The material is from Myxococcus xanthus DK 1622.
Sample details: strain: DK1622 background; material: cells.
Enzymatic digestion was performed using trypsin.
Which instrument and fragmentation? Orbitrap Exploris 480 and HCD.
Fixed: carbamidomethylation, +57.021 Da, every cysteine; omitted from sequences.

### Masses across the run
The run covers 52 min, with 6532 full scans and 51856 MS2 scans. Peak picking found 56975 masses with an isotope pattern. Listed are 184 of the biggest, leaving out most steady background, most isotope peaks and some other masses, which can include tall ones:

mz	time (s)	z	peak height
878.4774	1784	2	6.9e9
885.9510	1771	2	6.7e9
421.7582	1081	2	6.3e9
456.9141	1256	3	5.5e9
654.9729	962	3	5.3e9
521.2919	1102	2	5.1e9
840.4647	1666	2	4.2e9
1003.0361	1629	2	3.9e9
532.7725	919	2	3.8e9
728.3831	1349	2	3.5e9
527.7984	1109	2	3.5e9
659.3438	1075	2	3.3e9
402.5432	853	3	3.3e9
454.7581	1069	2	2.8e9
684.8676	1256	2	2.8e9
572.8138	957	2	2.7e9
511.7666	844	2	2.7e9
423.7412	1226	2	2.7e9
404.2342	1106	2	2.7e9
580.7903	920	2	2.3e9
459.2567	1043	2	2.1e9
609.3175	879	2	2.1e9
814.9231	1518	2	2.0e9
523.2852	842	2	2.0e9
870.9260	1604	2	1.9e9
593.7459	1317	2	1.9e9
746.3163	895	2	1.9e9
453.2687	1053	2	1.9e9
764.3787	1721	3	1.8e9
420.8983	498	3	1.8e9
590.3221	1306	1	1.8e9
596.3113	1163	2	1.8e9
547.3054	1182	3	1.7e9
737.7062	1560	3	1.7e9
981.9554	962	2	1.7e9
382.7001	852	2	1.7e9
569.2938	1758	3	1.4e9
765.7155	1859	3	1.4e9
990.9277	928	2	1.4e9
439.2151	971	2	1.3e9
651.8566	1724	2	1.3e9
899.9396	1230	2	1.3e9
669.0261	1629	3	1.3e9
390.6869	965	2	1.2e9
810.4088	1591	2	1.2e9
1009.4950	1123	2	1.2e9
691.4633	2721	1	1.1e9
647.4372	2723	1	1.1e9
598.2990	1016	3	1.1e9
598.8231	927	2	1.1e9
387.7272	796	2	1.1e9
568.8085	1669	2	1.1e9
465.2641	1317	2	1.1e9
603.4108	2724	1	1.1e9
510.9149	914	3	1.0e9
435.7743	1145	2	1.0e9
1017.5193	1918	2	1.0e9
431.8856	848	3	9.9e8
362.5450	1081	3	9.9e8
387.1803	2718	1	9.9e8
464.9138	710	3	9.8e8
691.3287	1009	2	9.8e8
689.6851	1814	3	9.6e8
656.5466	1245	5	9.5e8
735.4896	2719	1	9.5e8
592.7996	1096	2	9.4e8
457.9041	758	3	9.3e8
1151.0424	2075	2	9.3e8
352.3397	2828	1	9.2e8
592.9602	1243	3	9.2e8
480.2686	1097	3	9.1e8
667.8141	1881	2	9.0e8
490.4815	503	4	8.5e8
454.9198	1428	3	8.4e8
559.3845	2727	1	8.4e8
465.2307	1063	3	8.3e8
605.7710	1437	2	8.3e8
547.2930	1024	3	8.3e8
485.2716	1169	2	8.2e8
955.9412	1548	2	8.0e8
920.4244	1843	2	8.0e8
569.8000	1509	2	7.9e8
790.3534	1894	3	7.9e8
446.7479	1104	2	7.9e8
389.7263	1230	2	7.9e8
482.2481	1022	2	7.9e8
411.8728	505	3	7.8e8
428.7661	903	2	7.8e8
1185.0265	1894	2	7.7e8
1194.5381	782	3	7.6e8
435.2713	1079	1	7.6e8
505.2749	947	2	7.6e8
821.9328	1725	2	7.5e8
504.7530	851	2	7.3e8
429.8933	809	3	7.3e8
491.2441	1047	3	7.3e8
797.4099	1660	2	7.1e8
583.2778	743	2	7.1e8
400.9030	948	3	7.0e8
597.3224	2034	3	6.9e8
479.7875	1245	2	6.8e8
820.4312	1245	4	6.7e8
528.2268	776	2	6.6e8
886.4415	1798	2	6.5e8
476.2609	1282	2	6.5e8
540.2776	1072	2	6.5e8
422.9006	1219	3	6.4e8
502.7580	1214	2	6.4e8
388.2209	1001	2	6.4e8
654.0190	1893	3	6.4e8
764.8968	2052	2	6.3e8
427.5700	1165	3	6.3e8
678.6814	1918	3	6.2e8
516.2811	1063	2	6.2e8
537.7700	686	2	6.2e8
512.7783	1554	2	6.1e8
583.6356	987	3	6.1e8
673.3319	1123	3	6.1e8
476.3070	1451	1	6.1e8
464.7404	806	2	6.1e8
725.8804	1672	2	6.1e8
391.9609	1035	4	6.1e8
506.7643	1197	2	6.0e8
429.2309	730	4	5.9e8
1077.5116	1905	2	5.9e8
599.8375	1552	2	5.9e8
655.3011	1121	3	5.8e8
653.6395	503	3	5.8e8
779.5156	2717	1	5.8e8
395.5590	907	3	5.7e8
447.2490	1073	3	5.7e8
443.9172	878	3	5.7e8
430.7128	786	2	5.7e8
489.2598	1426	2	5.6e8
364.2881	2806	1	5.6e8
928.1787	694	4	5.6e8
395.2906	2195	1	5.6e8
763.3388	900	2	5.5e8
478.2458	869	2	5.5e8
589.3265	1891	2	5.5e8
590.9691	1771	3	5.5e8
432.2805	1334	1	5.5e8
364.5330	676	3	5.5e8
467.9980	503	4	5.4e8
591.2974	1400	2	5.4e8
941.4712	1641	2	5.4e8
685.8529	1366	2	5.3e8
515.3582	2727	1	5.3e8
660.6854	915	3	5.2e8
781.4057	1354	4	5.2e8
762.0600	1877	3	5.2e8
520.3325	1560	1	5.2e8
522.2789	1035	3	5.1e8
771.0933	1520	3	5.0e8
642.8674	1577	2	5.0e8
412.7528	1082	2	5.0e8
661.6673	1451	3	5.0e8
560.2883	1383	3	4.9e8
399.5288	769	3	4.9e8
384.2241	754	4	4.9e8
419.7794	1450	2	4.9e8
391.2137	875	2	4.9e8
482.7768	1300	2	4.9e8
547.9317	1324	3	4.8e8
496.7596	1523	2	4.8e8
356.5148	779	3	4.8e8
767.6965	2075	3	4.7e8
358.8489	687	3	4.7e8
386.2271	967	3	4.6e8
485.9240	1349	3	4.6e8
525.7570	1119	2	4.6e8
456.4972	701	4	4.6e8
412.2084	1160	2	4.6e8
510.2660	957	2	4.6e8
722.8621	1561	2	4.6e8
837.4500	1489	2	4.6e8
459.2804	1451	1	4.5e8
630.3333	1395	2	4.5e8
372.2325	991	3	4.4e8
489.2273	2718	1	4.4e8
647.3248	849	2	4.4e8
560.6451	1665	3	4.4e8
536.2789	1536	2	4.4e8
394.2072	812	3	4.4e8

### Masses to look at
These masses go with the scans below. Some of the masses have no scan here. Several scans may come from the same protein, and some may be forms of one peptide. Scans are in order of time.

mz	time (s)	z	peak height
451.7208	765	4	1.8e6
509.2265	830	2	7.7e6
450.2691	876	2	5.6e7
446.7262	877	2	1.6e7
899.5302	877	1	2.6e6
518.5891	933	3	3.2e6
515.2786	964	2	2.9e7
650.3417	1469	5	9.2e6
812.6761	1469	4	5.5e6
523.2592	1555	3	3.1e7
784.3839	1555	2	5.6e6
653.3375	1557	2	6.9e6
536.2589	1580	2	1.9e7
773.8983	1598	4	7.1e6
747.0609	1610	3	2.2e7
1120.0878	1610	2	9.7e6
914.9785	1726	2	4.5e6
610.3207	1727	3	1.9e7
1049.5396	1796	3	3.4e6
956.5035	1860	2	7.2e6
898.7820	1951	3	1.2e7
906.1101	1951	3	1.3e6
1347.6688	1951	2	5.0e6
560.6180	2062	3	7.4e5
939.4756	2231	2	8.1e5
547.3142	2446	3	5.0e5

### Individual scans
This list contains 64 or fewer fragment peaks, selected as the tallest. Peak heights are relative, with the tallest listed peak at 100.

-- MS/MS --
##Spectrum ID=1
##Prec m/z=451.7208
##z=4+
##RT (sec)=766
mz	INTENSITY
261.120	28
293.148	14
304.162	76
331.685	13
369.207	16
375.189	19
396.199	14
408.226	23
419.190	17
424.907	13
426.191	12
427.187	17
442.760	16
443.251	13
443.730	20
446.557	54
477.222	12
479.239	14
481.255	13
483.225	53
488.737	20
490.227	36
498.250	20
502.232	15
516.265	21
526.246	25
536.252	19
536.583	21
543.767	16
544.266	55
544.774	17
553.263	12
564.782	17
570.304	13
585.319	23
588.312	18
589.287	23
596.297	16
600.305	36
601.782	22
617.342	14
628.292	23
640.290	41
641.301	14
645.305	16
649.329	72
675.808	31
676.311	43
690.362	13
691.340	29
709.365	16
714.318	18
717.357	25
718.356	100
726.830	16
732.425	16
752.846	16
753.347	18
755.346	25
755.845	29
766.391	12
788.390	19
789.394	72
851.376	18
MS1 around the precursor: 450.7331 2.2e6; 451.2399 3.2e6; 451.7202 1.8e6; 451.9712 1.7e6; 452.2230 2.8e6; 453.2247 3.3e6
Fragment matches: y4 at 498.250, y6 +TD at 714.318, y7 +H at 851.376, y7^2 at 426.191, y11^2 at 640.290, y12^2 +A at 675.808, y13^3 +P at 483.225, y14^2 +G at 752.846, y14^3 at 502.232, b12^2 at 596.297, y12^2 13C at 676.311, y14^2 13C at 753.347
Proposed peptide: TVVGPAGEEIHTDEHGR
Certainty: 99%
Source protein: Rhs element Vgr family protein (MXAN_5573, Q1D0W1)

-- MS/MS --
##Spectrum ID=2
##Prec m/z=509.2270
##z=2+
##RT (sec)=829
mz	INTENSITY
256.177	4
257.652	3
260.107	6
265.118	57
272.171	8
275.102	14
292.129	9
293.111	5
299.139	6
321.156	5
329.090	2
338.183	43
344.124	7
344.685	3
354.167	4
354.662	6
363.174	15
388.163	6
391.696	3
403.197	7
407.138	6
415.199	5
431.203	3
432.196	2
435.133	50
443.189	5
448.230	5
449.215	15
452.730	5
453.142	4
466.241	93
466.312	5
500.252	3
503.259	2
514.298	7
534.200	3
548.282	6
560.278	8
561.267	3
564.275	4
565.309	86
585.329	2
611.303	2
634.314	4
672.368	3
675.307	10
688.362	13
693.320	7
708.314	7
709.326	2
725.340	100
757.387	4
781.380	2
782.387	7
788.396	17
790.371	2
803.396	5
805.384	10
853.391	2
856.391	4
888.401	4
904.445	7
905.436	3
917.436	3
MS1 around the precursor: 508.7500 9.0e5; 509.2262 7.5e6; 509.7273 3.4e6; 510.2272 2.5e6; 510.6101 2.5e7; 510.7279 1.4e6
Fragment matches: y2 +YR at 338.183, y3 +Q at 466.241, y4 +V at 565.309, y5 +C at 725.340, y5^2 at 363.174, y6 +Y at 888.401, b2 +EY at 293.111, b3 +C at 453.142, y2-NH3 at 321.156, y3-H2O at 448.230, y3-NH3 at 449.215, y4-NH3 at 548.282, y5-NH3 at 708.314, y5-NH3^2 at 354.662, b2-H2O at 275.102, b3-H2O at 435.133, b4-H2O at 534.200, a2 at 265.118, int(CV) at 260.107, int(QY) at 292.129, int(CVQ) at 388.163
Proposed peptide: EYCVQYR
Certainty: 99%
Source protein: Rhs element Vgr family protein (MXAN_5573, Q1D0W1)

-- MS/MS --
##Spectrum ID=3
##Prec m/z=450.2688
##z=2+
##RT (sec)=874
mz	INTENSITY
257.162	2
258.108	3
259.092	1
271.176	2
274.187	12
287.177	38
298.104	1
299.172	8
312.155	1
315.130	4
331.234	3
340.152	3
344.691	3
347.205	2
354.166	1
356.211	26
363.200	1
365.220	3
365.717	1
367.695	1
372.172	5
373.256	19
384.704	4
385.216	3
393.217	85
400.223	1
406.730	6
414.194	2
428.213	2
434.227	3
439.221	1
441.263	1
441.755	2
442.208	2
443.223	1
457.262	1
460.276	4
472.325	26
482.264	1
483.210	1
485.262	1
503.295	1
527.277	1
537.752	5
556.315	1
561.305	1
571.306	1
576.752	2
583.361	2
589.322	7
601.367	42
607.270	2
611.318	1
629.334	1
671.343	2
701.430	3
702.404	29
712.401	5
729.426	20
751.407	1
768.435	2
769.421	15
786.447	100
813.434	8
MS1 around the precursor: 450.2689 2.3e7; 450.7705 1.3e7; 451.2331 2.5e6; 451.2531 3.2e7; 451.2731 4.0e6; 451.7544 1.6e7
Fragment matches: y2 +VR at 274.187, y3 +V at 373.256, y4 +V at 472.325, y5 +E at 601.367, y6 +Q at 729.426, y6^2 at 365.220, y7 +G at 786.447, b3 +IGQ at 299.172, b4 +E at 428.213, y2-NH3 at 257.162, y5-H2O at 583.361, y6-NH3 at 712.401, y6-H2O^2 at 356.211, y7-H2O at 768.435, y7-NH3 at 769.421, y7-NH3^2 at 385.216, a3 at 271.176, prec-H2O^2 at 441.263, prec-NH3^2 at 441.755, int(QE) at 258.108, int(GQE) at 315.130
Proposed peptide: IGQEVVVR
Certainty: 99%
Source protein: Rhs element Vgr family protein (MXAN_5573, Q1D0W1)
Likely interfering peptide: AQLEEIAK, charge 2, m/z 451.25; its peaks: y3 at 331.234, y4 at 460.276, y5 at 589.322, y6 at 702.404

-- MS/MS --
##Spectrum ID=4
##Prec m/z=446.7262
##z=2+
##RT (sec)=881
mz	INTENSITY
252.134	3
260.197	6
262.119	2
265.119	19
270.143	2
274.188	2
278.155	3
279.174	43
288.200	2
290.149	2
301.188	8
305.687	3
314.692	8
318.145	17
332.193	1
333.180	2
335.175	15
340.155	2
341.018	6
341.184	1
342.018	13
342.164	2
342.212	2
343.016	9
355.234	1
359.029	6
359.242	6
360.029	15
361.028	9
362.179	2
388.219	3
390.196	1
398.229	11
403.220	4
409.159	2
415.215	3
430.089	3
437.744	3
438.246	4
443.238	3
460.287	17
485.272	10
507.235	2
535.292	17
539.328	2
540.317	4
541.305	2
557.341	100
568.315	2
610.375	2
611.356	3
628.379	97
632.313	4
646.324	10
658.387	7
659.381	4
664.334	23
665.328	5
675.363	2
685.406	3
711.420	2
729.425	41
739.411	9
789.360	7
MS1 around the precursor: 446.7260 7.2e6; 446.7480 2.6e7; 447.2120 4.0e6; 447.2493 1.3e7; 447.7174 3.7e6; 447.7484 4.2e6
Fragment matches: y2 +MK at 278.155, y3 +G at 335.175, y5 +SL at 535.292, y6 +E at 664.334, y3-NH3 at 318.145, y6-H2O at 646.324, b3-H2O at 340.155
Proposed peptide: EVESLGMK
Certainty: 65%
Source protein: Rhs element Vgr family protein (MXAN_5573, Q1D0W1), if the peptide is right

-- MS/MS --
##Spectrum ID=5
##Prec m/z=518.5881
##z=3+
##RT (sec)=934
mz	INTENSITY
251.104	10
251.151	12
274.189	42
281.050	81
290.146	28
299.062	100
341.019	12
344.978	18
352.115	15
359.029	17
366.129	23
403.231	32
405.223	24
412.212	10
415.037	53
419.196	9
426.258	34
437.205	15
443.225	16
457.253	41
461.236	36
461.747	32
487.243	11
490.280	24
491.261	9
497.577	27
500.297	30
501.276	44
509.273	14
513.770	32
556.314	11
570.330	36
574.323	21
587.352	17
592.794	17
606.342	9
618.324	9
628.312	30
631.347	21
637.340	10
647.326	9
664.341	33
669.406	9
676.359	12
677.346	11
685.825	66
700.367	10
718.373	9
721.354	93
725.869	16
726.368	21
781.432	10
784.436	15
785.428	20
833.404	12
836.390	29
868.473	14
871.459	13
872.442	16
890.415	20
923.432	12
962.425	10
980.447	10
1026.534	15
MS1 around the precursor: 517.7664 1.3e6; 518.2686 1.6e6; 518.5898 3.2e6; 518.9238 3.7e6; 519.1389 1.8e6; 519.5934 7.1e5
Fragment matches: y2 +VR at 274.189, y3 +E at 403.231, y5 +FN at 664.341, y6 +G at 721.354, y7 +D at 836.390, y8 +S at 923.432, y9 +G at 980.447, b5 at 461.236, b6 +L at 574.323, b7 +G at 631.347, b8 +S at 718.373, b9 +D at 833.404, b10 +G at 890.415, y5-NH3 at 647.326, y9-H2O at 962.425, b5-H2O at 443.225, b6-H2O at 556.314, b8-H2O at 700.367, b10-NH3^2 at 437.205
Proposed peptide: KSASSLGSDGFNEVR
Certainty: 99%
Source protein: Rhs element Vgr family protein (MXAN_5573, Q1D0W1)

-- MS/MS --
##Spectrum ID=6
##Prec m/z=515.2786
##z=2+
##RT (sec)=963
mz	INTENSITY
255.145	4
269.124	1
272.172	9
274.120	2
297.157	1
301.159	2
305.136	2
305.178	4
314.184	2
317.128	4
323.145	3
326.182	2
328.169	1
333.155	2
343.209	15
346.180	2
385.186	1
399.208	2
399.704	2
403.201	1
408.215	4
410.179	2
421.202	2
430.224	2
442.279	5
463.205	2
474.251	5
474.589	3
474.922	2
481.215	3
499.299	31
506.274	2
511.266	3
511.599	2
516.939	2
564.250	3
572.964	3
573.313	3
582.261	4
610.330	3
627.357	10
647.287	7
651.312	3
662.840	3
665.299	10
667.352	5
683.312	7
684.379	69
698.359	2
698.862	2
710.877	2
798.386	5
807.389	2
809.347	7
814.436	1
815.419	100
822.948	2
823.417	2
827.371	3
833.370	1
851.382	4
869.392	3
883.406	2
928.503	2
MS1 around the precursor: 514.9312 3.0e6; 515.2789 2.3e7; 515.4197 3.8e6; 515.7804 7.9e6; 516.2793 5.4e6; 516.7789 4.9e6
Fragment matches: y2 +PR at 272.172, y3 +A at 343.209, y4 +V at 442.279, y5 +G at 499.299, y6 +Q at 627.357, y6^2 at 314.184, y7 +G at 684.379, y8 +M at 815.419, y8^2 at 408.215, y9 +L at 928.503, b3 +TLM at 346.180, b4 +G at 403.201, y2-NH3 at 255.145, y3-NH3 at 326.182, y6-NH3 at 610.330, y7-NH3 at 667.352, y8-NH3 at 798.386, y8-NH3^2 at 399.704, b3-H2O at 328.169, b4-H2O at 385.186, prec-H2O^2 at 506.274, int(MGQ) at 317.128
Proposed peptide: TLMGQGVAPR
Certainty: 99%
Source protein: Rhs element Vgr family protein (MXAN_5573, Q1D0W1)

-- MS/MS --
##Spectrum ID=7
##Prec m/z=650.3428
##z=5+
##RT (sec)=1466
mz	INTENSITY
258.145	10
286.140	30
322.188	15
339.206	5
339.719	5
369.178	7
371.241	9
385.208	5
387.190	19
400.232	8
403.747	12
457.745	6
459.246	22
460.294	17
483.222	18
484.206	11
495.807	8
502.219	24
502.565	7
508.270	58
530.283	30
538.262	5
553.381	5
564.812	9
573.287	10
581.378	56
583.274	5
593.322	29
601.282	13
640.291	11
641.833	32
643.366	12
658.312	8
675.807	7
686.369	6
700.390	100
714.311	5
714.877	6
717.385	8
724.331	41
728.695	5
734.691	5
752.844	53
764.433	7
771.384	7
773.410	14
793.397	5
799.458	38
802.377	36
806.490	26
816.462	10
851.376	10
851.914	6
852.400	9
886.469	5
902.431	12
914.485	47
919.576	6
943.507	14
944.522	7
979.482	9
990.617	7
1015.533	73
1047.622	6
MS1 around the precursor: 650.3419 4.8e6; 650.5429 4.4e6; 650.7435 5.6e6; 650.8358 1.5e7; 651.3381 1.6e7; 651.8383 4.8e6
Relative to scan 1, this peptide measures about 1443.82 Da heavier. Shared peaks include scan 1's y6, y7, y11^2, y12^2, y13^3 and y14^2.
Fragment matches: y6 at 714.311, y7 +H at 851.376, y11^2 at 640.291, y12^2 +A at 675.807, y13^2 +P at 724.331, y13^3 at 483.222, y14^2 +G at 752.844, y15^2 +V at 802.377, y16^2 +V at 851.914, y17^2 +T at 902.431, b3 +RLT at 371.241, b5 +PL at 581.378, b6^2 +P at 339.719, b7 +Q at 806.490, b7^2 at 403.747, b8 +L at 919.576, b8^2 at 460.294, b9 +A at 990.617, b9^2 at 495.807, b10 +G at 1047.622, y19-H2O^2 at 979.482, b15-H2O^2 at 764.433, a5 at 553.381, int(LPQ) at 339.206, int(PAGEE) at 484.206
Proposed peptide: RLTPLPQLAGPQTATVVGPAGEEIHTDEHGR
Certainty: 99%
Source protein: Rhs element Vgr family protein (MXAN_5573, Q1D0W1)
Likely interfering peptide: DGITDVGLAHFR, charge 2, m/z 650.84; its peaks: b3 at 286.140, y2 at 322.188, b4 at 387.190, y3 at 459.246, b5 at 502.219, y4 at 530.283, b6 at 601.282, y5 at 643.366, y6 at 700.390, b8 at 771.384, y7 at 799.458, y8 at 914.485, y9 at 1015.533

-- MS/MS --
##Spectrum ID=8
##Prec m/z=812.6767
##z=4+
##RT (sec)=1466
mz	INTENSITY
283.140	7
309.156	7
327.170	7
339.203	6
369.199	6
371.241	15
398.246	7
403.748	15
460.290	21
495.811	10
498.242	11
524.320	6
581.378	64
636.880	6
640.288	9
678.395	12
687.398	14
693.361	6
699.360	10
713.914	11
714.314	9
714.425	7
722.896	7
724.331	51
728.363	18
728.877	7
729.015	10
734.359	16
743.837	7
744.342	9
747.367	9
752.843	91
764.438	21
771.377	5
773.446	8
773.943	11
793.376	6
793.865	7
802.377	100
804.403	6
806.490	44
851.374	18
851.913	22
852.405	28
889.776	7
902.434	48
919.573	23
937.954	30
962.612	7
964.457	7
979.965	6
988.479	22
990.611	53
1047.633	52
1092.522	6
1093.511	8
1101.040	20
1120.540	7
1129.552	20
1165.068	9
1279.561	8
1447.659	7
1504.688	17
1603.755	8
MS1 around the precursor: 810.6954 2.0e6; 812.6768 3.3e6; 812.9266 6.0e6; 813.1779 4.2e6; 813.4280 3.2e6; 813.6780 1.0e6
The same neutral mass as scan 7, at another charge and at about the same time. Recurring here: that scan's y6, y7, y11^2, y13^2, y14^2, y15^2, y16^2 and y17^2.
Fragment matches: y3 +HGR at 369.199, y4 +E at 498.242, y6 +TD at 714.314, y7 +H at 851.374, y8 +I at 964.457, y9 +E at 1093.511, y11 +GE at 1279.561, y11^2 at 640.288, y13 +PA at 1447.659, y13^2 at 724.331, y14 +G at 1504.688, y14^2 at 752.843, y15 +V at 1603.755, y15^2 at 802.377, y16^2 +V at 851.913, y17^2 +T at 902.434, y18^2 +A at 937.954, y19^2 +T at 988.479, y21^2 +PQ at 1101.040, y21^3 at 734.359, y22^2 +G at 1129.552, y23^2 +A at 1165.068, y26^3 +PQL at 889.776, b3 +RLT at 371.241, b5 +PL at 581.378, b7 +PQ at 806.490, b7^2 at 403.748, b8 +L at 919.573, b8^2 at 460.290, b9 +A at 990.611, b9^2 at 495.811, b10 +G at 1047.633, b10^2 at 524.320, b12^2 +PQ at 636.880, b13^2 +T at 687.398, b15^2 +AT at 773.446, y14-H2O^2 at 743.837, y15-H2O^2 at 793.376, y15-NH3^2 at 793.865, y19-NH3^2 at 979.965, y21-NH3^2 at 1092.522, y22-H2O^2 at 1120.540, b13-H2O^2 at 678.395, b14-H2O^2 at 713.914, b15-H2O^2 at 764.438, a9 at 962.612, int(GPQ) at 283.140, int(LPQ) at 339.203, y14-H2O^2 13C at 744.342, b15^2 13C at 773.943
Proposed peptide: RLTPLPQLAGPQTATVVGPAGEEIHTDEHGR
Certainty: 99%
Source protein: Rhs element Vgr family protein (MXAN_5573, Q1D0W1)

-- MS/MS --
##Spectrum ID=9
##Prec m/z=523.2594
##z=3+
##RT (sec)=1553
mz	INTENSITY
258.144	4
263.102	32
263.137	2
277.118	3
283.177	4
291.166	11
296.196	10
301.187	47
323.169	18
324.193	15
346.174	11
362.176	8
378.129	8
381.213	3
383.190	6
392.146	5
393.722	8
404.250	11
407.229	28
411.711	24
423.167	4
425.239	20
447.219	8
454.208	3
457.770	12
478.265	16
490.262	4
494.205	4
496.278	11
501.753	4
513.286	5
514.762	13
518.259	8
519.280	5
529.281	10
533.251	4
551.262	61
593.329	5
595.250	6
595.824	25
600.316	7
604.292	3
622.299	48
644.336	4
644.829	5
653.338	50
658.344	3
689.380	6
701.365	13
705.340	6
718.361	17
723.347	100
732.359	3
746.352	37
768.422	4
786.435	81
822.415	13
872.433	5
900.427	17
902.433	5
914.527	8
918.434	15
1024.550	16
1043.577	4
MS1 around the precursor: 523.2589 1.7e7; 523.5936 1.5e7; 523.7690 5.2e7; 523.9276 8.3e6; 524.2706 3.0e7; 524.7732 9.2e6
Fragment matches: y3 +SGK at 291.166, y4 +I at 404.250, y5 +D at 519.280, y7 +GL at 689.380, y8 +P at 786.435, y8^2 at 393.722, y9 +K at 914.527, y9^2 at 457.770, y10 +E at 1043.577, y11^2 +F at 595.824, y12^2 +D at 653.338, b2 +DF at 263.102, b3 +D at 378.129, y8-H2O at 768.422, y10-H2O^2 at 513.286, y12-H2O^2 at 644.336, y12-NH3^2 at 644.829, y13-NH3^2 at 718.361, int(ISG) at 258.144, int(KPG) at 283.177, int(PGLD) at 383.190, int(DFE) at 392.146, int(PGLDI) at 496.278
Proposed peptide: DFDFEKPGLDISGK
Certainty: 99%
Source protein: Rhs element Vgr family protein (MXAN_5573, Q1D0W1)

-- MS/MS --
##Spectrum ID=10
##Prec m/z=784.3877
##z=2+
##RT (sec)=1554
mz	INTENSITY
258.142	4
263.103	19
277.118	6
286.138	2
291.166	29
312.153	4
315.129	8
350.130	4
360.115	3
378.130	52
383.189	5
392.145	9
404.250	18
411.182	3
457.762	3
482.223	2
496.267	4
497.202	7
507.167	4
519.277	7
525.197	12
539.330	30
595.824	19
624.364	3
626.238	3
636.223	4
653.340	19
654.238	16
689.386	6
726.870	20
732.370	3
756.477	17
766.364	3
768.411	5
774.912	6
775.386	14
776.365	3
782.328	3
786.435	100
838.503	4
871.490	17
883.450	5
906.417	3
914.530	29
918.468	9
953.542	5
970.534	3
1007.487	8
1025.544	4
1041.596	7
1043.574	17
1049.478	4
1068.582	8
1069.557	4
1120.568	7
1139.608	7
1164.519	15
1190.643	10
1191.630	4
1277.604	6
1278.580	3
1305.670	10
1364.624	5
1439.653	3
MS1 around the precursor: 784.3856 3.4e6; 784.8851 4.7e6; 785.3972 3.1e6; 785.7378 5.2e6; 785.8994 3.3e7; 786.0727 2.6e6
Same neutral mass as scan 9, at another charge and at about the same time. The peaks in common include that scan's y4, y5, y7, y8, y9, y10, y11^2 and y12^2.
Fragment matches: y3 +SGK at 291.166, y4 +I at 404.250, y5 +D at 519.277, y7 +GL at 689.386, y8 +P at 786.435, y9 +K at 914.530, y10 +E at 1043.574, y11 +F at 1190.643, y11^2 at 595.824, y12 +D at 1305.670, y12^2 at 653.340, y13^2 +F at 726.870, b2 +DF at 263.103, b3 +D at 378.130, b4 +F at 525.197, b5 +E at 654.238, b6 +K at 782.328, b10 at 1164.519, b11 +I at 1277.604, b12 +S at 1364.624, b3-H2O at 360.115, b5-H2O at 636.223, a3 at 350.130, a4 at 497.202, prec-H2O^2 at 775.386, int(FE) at 277.118, int(GLD) at 286.138, int(DFE) at 392.145
Proposed peptide: DFDFEKPGLDISGK
Certainty: 99%
Source protein: Rhs element Vgr family protein (MXAN_5573, Q1D0W1)

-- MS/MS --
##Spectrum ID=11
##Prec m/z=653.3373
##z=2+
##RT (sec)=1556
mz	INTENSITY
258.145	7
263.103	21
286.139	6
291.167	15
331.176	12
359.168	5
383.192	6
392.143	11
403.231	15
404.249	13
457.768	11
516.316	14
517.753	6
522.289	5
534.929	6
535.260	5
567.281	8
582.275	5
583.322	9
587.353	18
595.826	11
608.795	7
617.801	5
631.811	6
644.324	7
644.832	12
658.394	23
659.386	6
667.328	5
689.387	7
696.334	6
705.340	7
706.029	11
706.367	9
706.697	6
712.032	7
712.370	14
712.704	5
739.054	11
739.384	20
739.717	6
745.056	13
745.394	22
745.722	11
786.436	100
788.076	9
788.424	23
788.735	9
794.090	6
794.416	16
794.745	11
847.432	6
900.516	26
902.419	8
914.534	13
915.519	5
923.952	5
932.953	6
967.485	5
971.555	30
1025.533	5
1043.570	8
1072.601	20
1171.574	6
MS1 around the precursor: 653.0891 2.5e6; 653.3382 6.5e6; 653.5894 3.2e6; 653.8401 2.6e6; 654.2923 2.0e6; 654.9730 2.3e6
Against scan 9, the neutral mass is about 262.10 Da lighter. The peaks in common include scan 9's y3, y4, y7, y8, y9, y9^2, y10 and y11^2. Shifted by that mass, divided by the ion's charge: that scan's y12^2 to 522.289 (y10^2 here).
Fragment matches: y3 +SGK at 291.167, y4 +I at 404.249, y7 +GLD at 689.387, y8 +P at 786.436, y9 +K at 914.534, y9^2 at 457.768, y10 +E at 1043.570, y10^2 at 522.289, y11^2 +F at 595.826, b2 +DF at 263.103, b3 +E at 392.143, b8 at 902.419, prec-H2O^2 at 644.324, prec-NH3^2 at 644.832, int(ISG) at 258.145, int(GLD) at 286.139, int(PGLD) at 383.192
Proposed peptide: DFEKPGLDISGK
Certainty: 99%
Source protein: Rhs element Vgr family protein (MXAN_5573, Q1D0W1)

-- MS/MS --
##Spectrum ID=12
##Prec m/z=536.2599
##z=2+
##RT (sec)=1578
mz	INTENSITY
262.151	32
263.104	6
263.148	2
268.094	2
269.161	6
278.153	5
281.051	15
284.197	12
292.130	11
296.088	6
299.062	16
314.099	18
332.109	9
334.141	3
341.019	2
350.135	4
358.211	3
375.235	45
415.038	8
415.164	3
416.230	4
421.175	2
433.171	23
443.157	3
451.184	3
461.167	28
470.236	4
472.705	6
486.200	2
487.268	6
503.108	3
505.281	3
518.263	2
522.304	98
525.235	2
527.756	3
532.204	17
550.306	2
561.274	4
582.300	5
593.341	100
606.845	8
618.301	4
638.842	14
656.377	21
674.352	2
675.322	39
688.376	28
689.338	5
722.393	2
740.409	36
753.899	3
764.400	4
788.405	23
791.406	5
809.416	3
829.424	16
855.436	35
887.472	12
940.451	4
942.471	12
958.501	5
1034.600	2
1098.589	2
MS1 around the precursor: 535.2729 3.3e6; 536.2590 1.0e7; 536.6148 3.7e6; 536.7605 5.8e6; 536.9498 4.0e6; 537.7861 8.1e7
Fragment matches: y2 +SR at 262.151, y3 +L at 375.235, y4 +F at 522.304, y5 +A at 593.341, y6 +F at 740.409, y7 +D at 855.436, y8 +S at 942.471, b3 +ESD at 332.109, y3-NH3 at 358.211, y4-NH3 at 505.281, y6-H2O at 722.393, b3-H2O at 314.099, b4-H2O at 461.167, b5-H2O at 532.204, int(DF) at 263.104, int(DFA) at 334.141, int(SDF) at 350.135
Proposed peptide: ESDFAFLSR
Certainty: 99%
Source protein: Rhs element Vgr family protein (MXAN_5573, Q1D0W1)
Likely interfering peptide: LAVLGGAWER, charge 2, m/z 536.30; its peaks: b3 at 284.197, y4 at 561.274, y5 at 618.301, y6 at 675.322, y7 at 788.405, y8 at 887.472

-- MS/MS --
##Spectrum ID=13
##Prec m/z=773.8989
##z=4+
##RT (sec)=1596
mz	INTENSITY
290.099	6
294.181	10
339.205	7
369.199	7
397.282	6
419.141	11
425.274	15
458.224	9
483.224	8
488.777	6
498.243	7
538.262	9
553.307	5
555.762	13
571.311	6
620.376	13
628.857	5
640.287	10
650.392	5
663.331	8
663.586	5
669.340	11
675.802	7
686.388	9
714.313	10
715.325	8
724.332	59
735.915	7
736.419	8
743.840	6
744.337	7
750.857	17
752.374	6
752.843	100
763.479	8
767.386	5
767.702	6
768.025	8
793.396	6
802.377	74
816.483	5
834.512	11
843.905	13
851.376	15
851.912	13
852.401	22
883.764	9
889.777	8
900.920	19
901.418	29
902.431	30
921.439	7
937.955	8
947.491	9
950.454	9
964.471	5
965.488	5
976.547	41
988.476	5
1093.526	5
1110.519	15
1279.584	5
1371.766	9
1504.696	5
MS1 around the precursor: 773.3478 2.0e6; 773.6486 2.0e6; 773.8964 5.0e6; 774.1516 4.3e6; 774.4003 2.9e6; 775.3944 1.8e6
Fragment matches: y3 +HGR at 369.199, y4 +E at 498.243, y6 +TD at 714.313, y7 +H at 851.376, y8 +I at 964.471, y11 +GEE at 1279.584, y11^2 at 640.287, y12^2 +A at 675.802, y13^2 +P at 724.332, y13^3 at 483.224, y14 +G at 1504.696, y14^2 at 752.843, y15^2 +V at 802.377, y16^2 +V at 851.912, y17^2 +T at 902.431, y18^2 +A at 937.955, y19^2 +T at 988.476, y26^3 at 889.777, b4 at 425.274, b6 +PQ at 650.392, b7 +L at 763.479, b8 +A at 834.512, y13-H2O^2 at 715.325, y14-H2O^2 at 743.840, y14-NH3^2 at 744.337, b3-H2O at 294.181, b14-H2O at 1371.766, a4 at 397.282, int(LPQ) at 339.205, int(PLPQLA) at 620.376
Proposed peptide: LTPLPQLAGPQTATVVGPAGEEIHTDEHGR with an M+1 precursor
Certainty: 85%
Source protein: Rhs element Vgr family protein (MXAN_5573, Q1D0W1)

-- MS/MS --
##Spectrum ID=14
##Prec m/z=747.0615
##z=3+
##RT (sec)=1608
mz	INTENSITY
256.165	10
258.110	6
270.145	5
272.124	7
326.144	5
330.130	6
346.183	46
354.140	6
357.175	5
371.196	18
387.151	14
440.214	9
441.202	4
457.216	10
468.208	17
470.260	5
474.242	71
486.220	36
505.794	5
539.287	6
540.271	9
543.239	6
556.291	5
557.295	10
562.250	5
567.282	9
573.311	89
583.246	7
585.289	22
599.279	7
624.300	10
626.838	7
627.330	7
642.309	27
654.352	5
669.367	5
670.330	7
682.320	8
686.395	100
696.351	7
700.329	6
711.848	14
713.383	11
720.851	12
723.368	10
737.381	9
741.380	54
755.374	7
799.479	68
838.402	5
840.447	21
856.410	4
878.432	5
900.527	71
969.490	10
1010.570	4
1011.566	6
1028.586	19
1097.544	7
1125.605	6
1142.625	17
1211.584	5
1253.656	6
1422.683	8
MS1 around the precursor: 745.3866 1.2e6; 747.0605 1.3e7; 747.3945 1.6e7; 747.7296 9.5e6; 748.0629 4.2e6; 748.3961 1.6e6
Fragment matches: y3 +GNR at 346.183, y4 +Q at 474.242, y5 +V at 573.311, y6 +L at 686.395, y7 +L at 799.479, y8 +T at 900.527, y9 +Q at 1028.586, y10 +N at 1142.625, b3 +VGV at 256.165, b4 +D at 371.196, b5 +D at 486.220, b6 +V at 585.289, b7 +G at 642.309, b8 +V at 741.380, b9 +V at 840.447, b10 +E at 969.490, b11 +Q at 1097.544, b12 +N at 1211.584, y4-NH3 at 457.216, y6-NH3 at 669.367, y9-H2O at 1010.570, y9-NH3 at 1011.566, y9-H2O^2 at 505.794, y10-NH3 at 1125.605, y11-NH3 at 1253.656, y11-H2O^2 at 626.838, y11-NH3^2 at 627.330, b5-H2O at 468.208, b6-H2O at 567.282, b7-H2O at 624.300, b8-H2O at 723.368, b14-H2O at 1422.683, a6 at 557.295, a8 at 713.383, int(EQ) at 258.110, int(GVD) at 272.124, int(VDD) at 330.130, int(VEQ) at 357.175, int(GVDD) at 387.151
Proposed peptide: VGVDDVGVVEQNQTLLVQGNR
Certainty: 99%
Source protein: Rhs element Vgr family protein (MXAN_5573, Q1D0W1)

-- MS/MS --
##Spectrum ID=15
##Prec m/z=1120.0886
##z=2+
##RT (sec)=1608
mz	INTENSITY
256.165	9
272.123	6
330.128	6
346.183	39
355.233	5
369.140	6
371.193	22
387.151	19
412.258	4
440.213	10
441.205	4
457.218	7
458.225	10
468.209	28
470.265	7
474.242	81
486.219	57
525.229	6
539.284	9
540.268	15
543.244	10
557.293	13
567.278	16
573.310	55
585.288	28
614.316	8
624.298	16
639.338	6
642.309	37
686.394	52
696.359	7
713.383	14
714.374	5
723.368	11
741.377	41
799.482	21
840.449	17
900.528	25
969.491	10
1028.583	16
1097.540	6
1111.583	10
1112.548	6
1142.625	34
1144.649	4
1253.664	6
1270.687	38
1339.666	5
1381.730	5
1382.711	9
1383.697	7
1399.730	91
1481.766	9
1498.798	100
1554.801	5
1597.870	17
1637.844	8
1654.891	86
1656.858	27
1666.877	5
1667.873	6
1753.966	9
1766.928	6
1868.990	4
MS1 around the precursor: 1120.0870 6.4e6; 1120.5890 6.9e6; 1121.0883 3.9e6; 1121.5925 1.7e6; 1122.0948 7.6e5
The same neutral mass as scan 14, in a different charge state and at about the same time. The peaks in common include scan 14's y3, y4, y5, y6, y7, y8, y9 and y10.
Fragment matches: y3 +GNR at 346.183, y4 +Q at 474.242, y5 +V at 573.310, y6 +L at 686.394, y7 +L at 799.482, y8 +T at 900.528, y9 +Q at 1028.583, y10 +N at 1142.625, y11 +Q at 1270.687, y12 +E at 1399.730, y13 +V at 1498.798, y14 +V at 1597.870, y15 +G at 1654.891, y16 +V at 1753.966, y17 +D at 1868.990, b3 +VGV at 256.165, b4 +D at 371.193, b5 +D at 486.219, b6 +V at 585.288, b7 +G at 642.309, b8 +V at 741.377, b9 +V at 840.449, b10 +E at 969.491, b11 +Q at 1097.540, b16 at 1666.877, y4-NH3 at 457.218, y11-NH3 at 1253.664, y12-H2O at 1381.730, y12-NH3 at 1382.711, y13-NH3 at 1481.766, y15-NH3 at 1637.844, b5-H2O at 468.209, b6-H2O at 567.278, b7-H2O at 624.298, b8-H2O at 723.368, a5 at 458.225, a6 at 557.293, a7 at 614.316, a8 at 713.383, prec-NH3^2 at 1111.583, int(GVD) at 272.123, int(VDD) at 330.128, int(VGVV) at 355.233, int(GVDD) at 387.151, b16 13C at 1667.873
Proposed peptide: VGVDDVGVVEQNQTLLVQGNR
Certainty: 99%
Source protein: Rhs element Vgr family protein (MXAN_5573, Q1D0W1)

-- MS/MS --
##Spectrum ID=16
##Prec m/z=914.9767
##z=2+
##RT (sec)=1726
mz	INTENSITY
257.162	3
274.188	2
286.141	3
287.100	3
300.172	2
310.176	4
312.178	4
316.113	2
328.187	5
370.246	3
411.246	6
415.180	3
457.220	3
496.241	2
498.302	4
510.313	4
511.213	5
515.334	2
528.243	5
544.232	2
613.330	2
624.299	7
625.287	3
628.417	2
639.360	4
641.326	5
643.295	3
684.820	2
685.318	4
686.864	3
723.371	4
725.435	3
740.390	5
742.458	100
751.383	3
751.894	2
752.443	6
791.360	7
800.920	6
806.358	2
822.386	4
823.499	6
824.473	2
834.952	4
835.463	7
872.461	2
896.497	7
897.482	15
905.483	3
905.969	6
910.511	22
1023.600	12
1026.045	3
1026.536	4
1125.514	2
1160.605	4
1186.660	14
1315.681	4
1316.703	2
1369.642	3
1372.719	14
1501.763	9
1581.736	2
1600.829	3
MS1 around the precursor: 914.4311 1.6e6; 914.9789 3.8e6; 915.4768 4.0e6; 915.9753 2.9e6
Fragment matches: y2 +HR at 312.178, y3 +V at 411.246, y4 +V at 510.313, y5 +E at 639.360, y6 +L at 752.443, y8 +SA at 910.511, y9 +L at 1023.600, y10 +Y at 1186.660, y12 +GE at 1372.719, y12^2 at 686.864, y13 +E at 1501.763, y13^2 at 751.383, y14 +V at 1600.829, y14^2 at 800.920, b3 +EVV at 328.187, b6 +EGE at 643.295, b7 +Y at 806.358, b3-H2O at 310.176, b5-H2O at 496.241, b6-H2O at 625.287, prec-H2O^2 at 905.969, int(VEG) at 286.141, int(EGE) at 316.113, int(VEGE) at 415.180
Proposed peptide: EVVEGEYLSALEVVHR
Certainty: 99%
Source protein: Rhs element Vgr family protein (MXAN_5573, Q1D0W1)

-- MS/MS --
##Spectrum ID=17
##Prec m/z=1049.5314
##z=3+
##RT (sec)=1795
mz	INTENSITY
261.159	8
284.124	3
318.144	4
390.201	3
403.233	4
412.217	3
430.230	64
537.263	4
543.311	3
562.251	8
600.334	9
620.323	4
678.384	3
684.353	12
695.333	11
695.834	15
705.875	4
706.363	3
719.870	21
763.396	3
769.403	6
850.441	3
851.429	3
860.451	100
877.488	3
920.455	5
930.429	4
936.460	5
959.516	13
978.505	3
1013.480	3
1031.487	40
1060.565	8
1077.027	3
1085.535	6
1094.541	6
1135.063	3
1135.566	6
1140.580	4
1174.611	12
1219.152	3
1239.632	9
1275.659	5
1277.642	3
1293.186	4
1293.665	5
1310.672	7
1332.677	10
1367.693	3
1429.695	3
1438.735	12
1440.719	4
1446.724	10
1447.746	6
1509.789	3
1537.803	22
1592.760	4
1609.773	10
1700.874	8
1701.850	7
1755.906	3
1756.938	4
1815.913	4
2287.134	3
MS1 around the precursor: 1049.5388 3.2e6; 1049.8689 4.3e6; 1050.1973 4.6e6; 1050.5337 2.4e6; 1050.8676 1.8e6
Fragment matches: y4 at 430.230, y5 +L at 543.311, y6 +G at 600.334, y7 +Y at 763.396, y8 +P at 860.451, y9 +V at 959.516, y10 +T at 1060.565, y11 +N at 1174.611, y12 +T at 1275.659, y13 +G at 1332.677, y14 +N at 1446.724, y15 +Y at 1609.773, y25^2 at 1293.186, b2 +FL at 261.159, b3 +E at 390.201, b5 +GD at 562.251, b8 +PDR at 930.429, b10 +PL at 1140.580, b11 +V at 1239.632, b11^2 at 620.323, b12 +A at 1310.672, b13 +G at 1367.693, b13^2 at 684.353, b14 +A at 1438.735, b14^2 at 719.870, b15 +V at 1537.803, b15^2 at 769.403, b16 +Y at 1700.874, b18^2 +NG at 936.460, b21^2 +TNT at 1094.541, b22 +V at 2287.134, y4-H2O at 412.217, y14-NH3 at 1429.695, y15-NH3 at 1592.760, b21-H2O^2 at 1085.535, b22-H2O^2 at 1135.063, b22-NH3^2 at 1135.566, int(PGE) at 284.124, int(PYG) at 318.144
Proposed peptide: FLEGDPDRPLVAGAVYNGTNTVPYGLPGEK
Certainty: 99%
Source protein: Rhs element Vgr family protein (MXAN_5573, Q1D0W1)

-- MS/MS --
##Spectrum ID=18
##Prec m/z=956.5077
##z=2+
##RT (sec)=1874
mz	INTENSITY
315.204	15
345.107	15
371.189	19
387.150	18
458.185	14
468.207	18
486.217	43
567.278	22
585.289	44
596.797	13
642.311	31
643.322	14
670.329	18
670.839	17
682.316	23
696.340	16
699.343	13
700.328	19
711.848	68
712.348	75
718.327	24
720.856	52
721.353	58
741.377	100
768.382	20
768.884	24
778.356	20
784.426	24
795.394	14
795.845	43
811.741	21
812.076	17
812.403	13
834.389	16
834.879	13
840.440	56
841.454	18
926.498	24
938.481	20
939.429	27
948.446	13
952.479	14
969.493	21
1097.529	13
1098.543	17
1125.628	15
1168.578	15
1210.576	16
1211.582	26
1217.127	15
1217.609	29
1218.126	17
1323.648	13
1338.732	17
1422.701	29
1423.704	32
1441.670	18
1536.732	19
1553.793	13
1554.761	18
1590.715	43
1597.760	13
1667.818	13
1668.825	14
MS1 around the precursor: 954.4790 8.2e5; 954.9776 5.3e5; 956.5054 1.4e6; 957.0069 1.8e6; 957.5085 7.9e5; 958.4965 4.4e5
Compared with scan 15, this peptide measures about 327.16 Da lighter. Recurring here: that scan's b4, b5, b6, b7, b8, b9, b10 and b11.
Fragment matches: b4 at 371.189, b5 +D at 486.217, b6 +V at 585.289, b7 +G at 642.311, b8 +V at 741.377, b9 +V at 840.440, b10 +E at 969.493, b11 +Q at 1097.529, b12 +N at 1211.582, b15 +QTL at 1553.793, y8-NH3 at 926.498, b5-H2O at 468.207, b6-H2O at 567.278, b14-H2O at 1422.701, b15-NH3 at 1536.732, int(GVDD) at 387.150, b14-H2O 13C at 1423.704
Proposed peptide: VGVDDVGVVEQNQTLLVQ
Certainty: 99%
Source protein: Rhs element Vgr family protein (MXAN_5573, Q1D0W1)

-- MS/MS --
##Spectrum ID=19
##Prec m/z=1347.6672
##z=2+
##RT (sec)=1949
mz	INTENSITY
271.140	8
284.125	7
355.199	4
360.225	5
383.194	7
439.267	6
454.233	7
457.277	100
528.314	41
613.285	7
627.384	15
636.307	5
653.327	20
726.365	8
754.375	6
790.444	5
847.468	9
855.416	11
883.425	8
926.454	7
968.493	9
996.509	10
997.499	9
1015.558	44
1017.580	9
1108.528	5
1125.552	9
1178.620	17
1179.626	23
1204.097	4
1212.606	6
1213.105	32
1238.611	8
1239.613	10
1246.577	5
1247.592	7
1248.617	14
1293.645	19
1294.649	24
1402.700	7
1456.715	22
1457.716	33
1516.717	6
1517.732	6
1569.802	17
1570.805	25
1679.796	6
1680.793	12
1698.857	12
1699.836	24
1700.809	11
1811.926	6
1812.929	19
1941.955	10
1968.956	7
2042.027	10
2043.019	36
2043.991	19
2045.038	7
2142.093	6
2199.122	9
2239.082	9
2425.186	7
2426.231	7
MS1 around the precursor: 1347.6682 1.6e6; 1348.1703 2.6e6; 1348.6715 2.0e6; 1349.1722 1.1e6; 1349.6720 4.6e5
Fragment matches: y4 at 360.225, y5 +P at 457.277, y6 +A at 528.314, y7 +V at 627.384, y8 +Y at 790.444, y9 +G at 847.468, y11 +PA at 1015.558, y12 +Y at 1178.620, y13 +D at 1293.645, y14 +Y at 1456.715, y15 +L at 1569.802, y16 +E at 1698.857, y17 +L at 1811.926, y19 +TE at 2042.027, y23^2 at 1212.606, b3 +AQA at 271.140, b7 at 653.327, b8 +T at 754.375, b9 +E at 883.425, b10 +L at 996.509, b11 +E at 1125.552, b12 +L at 1238.611, b14 +YD at 1516.717, b15 +Y at 1679.796, y23-NH3^2 at 1204.097, y24-NH3^2 at 1239.613, b7-NH3 at 636.307, b11-NH3 at 1108.528, int(PEG) at 284.125, int(PEGV) at 383.194, int(PEGVTE) at 613.285, y12 13C at 1179.626, y13 13C at 1294.649, y14 13C at 1457.716, b14 13C at 1517.732, y15 13C at 1570.805
Proposed peptide: AQAPEGVTELELYDYPAGYVAPGVGK
Certainty: 99%
Source protein: Rhs element Vgr family protein (MXAN_5573, Q1D0W1)

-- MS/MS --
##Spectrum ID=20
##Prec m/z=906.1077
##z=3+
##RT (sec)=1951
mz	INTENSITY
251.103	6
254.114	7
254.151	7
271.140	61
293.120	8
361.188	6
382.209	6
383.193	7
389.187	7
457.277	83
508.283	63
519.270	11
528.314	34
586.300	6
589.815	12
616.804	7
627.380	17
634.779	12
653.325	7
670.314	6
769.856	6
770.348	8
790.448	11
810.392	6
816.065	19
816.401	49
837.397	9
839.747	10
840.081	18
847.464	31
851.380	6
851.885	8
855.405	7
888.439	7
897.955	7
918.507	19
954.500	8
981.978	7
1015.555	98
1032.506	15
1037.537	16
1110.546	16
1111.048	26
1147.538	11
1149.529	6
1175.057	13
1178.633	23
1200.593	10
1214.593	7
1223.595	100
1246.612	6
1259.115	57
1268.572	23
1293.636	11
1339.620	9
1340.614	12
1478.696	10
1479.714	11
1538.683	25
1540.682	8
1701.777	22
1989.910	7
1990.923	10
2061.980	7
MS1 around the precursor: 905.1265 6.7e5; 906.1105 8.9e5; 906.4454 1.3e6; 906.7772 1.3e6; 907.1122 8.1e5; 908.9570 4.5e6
Relative to scan 19, this peptide measures about 21.98 Da heavier. Shared peaks include that scan's y5, y6, y7, y8, y9, y11, y12 and y13. Shifted by that mass, divided by the ion's charge: scan 19's b11 to 1147.538, b14 to 1538.683, b15 to 1701.777, y23^2 to 1223.595.
Fragment matches: y5 at 457.277, y6 +A at 528.314, y7 +V at 627.380, y8 +Y at 790.448, y9 +G at 847.464, y10 +A at 918.507, y11 +P at 1015.555, y11^2 at 508.283, y12 +Y at 1178.633, y12^2 at 589.815, y13 +D at 1293.636, y18^2 at 981.978, y19^2 +T at 1032.506, y21^2 +GV at 1110.546, y22^2 +E at 1175.057, y23^2 +P at 1223.595, y23^3 at 816.065, y24^2 +A at 1259.115, y24^3 at 839.747, b3 +AQA at 271.140, b7 at 653.325, b11 at 1147.538, b14 +LYD at 1538.683, b15 +Y at 1701.777, y17-NH3^2 at 897.955, y23-H2O^2 at 1214.593, b3-NH3 at 254.114, int(PGV) at 254.151, int(PEGV) at 383.193, y23^3 13C at 816.401, y24^3 13C at 840.081, y21^2 13C at 1111.048
Proposed peptide: AQAPEGVTELELYDYPAGYVAPGVGK and a sodium ion in place of a proton (+21.982 Da), position not fixed by the fragments
Certainty: 90%
Source protein: Rhs element Vgr family protein (MXAN_5573, Q1D0W1)

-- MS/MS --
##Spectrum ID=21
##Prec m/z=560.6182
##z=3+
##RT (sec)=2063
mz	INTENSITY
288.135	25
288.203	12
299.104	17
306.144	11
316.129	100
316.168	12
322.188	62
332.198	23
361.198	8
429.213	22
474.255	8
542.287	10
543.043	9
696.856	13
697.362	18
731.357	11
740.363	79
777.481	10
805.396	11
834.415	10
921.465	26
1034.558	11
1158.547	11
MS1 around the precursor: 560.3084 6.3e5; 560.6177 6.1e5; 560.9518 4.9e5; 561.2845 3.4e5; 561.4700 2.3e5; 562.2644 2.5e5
Fragment matches: y2 +FR at 322.188, y5 +LFD at 697.362, y6 +H at 834.415, y7 +S at 921.465, y8 +L at 1034.558, y12^2 at 696.856, y13^2 +S at 740.363, y13-H2O^2 at 731.357
Proposed peptide: SISGTEALSHLFDFR
Certainty: 99%
Source protein: Rhs element Vgr family protein (MXAN_5573, Q1D0W1)

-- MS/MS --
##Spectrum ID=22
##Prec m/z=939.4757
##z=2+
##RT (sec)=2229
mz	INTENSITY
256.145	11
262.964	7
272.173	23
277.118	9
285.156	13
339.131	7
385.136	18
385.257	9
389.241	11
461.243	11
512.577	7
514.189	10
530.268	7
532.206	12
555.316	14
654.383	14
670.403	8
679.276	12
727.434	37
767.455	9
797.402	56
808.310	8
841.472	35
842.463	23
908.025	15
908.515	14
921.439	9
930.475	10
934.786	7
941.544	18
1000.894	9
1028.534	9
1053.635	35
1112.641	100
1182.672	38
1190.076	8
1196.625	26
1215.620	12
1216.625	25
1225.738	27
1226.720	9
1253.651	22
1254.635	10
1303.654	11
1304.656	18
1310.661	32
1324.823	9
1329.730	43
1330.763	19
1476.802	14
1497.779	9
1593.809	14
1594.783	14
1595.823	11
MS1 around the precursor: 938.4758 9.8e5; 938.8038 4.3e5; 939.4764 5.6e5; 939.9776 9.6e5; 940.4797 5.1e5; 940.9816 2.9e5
Fragment matches: y2 +PR at 272.173, y3 +L at 385.257, y5 +VW at 670.403, y7 +GD at 842.463, y8 +W at 1028.534, y10 +PA at 1196.625, y11 +G at 1253.651, y12 +G at 1310.661, y14 +PW at 1593.809, y14^2 at 797.402, b3 +VGQ at 285.156, prec-H2O^2 at 930.475
Proposed peptide: VGQPWGGPAWGDVWLPR
Certainty: 98%
Source protein: Rhs element Vgr family protein (MXAN_5573, Q1D0W1)

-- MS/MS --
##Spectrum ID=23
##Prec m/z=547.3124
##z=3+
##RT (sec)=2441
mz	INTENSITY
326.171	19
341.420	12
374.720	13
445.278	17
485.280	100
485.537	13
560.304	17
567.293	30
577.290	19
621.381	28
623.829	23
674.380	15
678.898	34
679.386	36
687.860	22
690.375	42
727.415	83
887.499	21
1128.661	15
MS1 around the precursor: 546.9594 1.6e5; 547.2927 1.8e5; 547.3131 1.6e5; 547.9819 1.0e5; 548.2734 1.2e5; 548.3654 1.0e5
Fragment matches: y5 at 445.278, y6 +D at 560.304, y9 +DVL at 887.499, y11 +LK at 1128.661, y12^2 +I at 621.381, y13^2 +D at 678.898, y14^2 +P at 727.415, y14^3 at 485.280, int(PDI) at 326.171
Proposed peptide: SVPDILKDVLDAAGVK
Certainty: 90%
Source protein: Rhs element Vgr family protein (MXAN_5573, Q1D0W1)

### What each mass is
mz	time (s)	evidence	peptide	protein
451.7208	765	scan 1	TVVGPAGEEIHTDEHGR	Rhs element Vgr family protein (Q1D0W1)
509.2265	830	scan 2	EYCVQYR	Rhs element Vgr family protein (Q1D0W1)
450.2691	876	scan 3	IGQEVVVR	Rhs element Vgr family protein (Q1D0W1)
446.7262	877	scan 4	EVESLGMK (uncertain)	Rhs element Vgr family protein (Q1D0W1), if the peptide is right
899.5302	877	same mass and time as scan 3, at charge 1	IGQEVVVR	Rhs element Vgr family protein (Q1D0W1)
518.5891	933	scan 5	KSASSLGSDGFNEVR	Rhs element Vgr family protein (Q1D0W1)
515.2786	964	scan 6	TLMGQGVAPR	Rhs element Vgr family protein (Q1D0W1)
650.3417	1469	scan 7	RLTPLPQLAGPQTATVVGPAGEEIHTDEHGR	Rhs element Vgr family protein (Q1D0W1)
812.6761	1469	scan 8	RLTPLPQLAGPQTATVVGPAGEEIHTDEHGR	Rhs element Vgr family protein (Q1D0W1)
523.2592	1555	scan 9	DFDFEKPGLDISGK	Rhs element Vgr family protein (Q1D0W1)
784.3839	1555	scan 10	DFDFEKPGLDISGK	Rhs element Vgr family protein (Q1D0W1)
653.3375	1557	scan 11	DFEKPGLDISGK	Rhs element Vgr family protein (Q1D0W1)
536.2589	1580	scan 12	ESDFAFLSR	Rhs element Vgr family protein (Q1D0W1)
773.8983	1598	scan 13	LTPLPQLAGPQTATVVGPAGEEIHTDEHGR with an M+1 precursor	Rhs element Vgr family protein (Q1D0W1)
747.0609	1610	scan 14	VGVDDVGVVEQNQTLLVQGNR	Rhs element Vgr family protein (Q1D0W1)
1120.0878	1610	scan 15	VGVDDVGVVEQNQTLLVQGNR	Rhs element Vgr family protein (Q1D0W1)
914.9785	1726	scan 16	EVVEGEYLSALEVVHR	Rhs element Vgr family protein (Q1D0W1)
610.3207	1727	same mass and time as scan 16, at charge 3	EVVEGEYLSALEVVHR	Rhs element Vgr family protein (Q1D0W1)
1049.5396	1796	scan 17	FLEGDPDRPLVAGAVYNGTNTVPYGLPGEK	Rhs element Vgr family protein (Q1D0W1)
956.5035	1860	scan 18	VGVDDVGVVEQNQTLLVQ	Rhs element Vgr family protein (Q1D0W1)
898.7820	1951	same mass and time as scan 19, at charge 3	AQAPEGVTELELYDYPAGYVAPGVGK	Rhs element Vgr family protein (Q1D0W1)
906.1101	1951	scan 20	AQAPEGVTELELYDYPAGYVAPGVGK, carrying a sodium ion in place of a proton (+21.982 Da) at an undetermined site	Rhs element Vgr family protein (Q1D0W1)
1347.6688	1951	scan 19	AQAPEGVTELELYDYPAGYVAPGVGK	Rhs element Vgr family protein (Q1D0W1)
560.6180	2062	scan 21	SISGTEALSHLFDFR	Rhs element Vgr family protein (Q1D0W1)
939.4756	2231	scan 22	VGQPWGGPAWGDVWLPR	Rhs element Vgr family protein (Q1D0W1)
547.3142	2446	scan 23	SVPDILKDVLDAAGVK	Rhs element Vgr family protein (Q1D0W1)

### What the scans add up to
- Scans 1, 2, 3, 5, 6, 7, 8, 9, 10, 11, 12, 13, 14, 15, 16, 17, 18, 19, 20, 21, 22 and 23: 18 peptides of Rhs element Vgr family protein (MXAN_5573, Q1D0W1). These scans cover residues 26-40, 118-133, 146-161, 208-223, 233-272, 288-297, 360-390, 413-467, 473-487 and 541-561 of its 833 residues. Scan 4 may belong here too.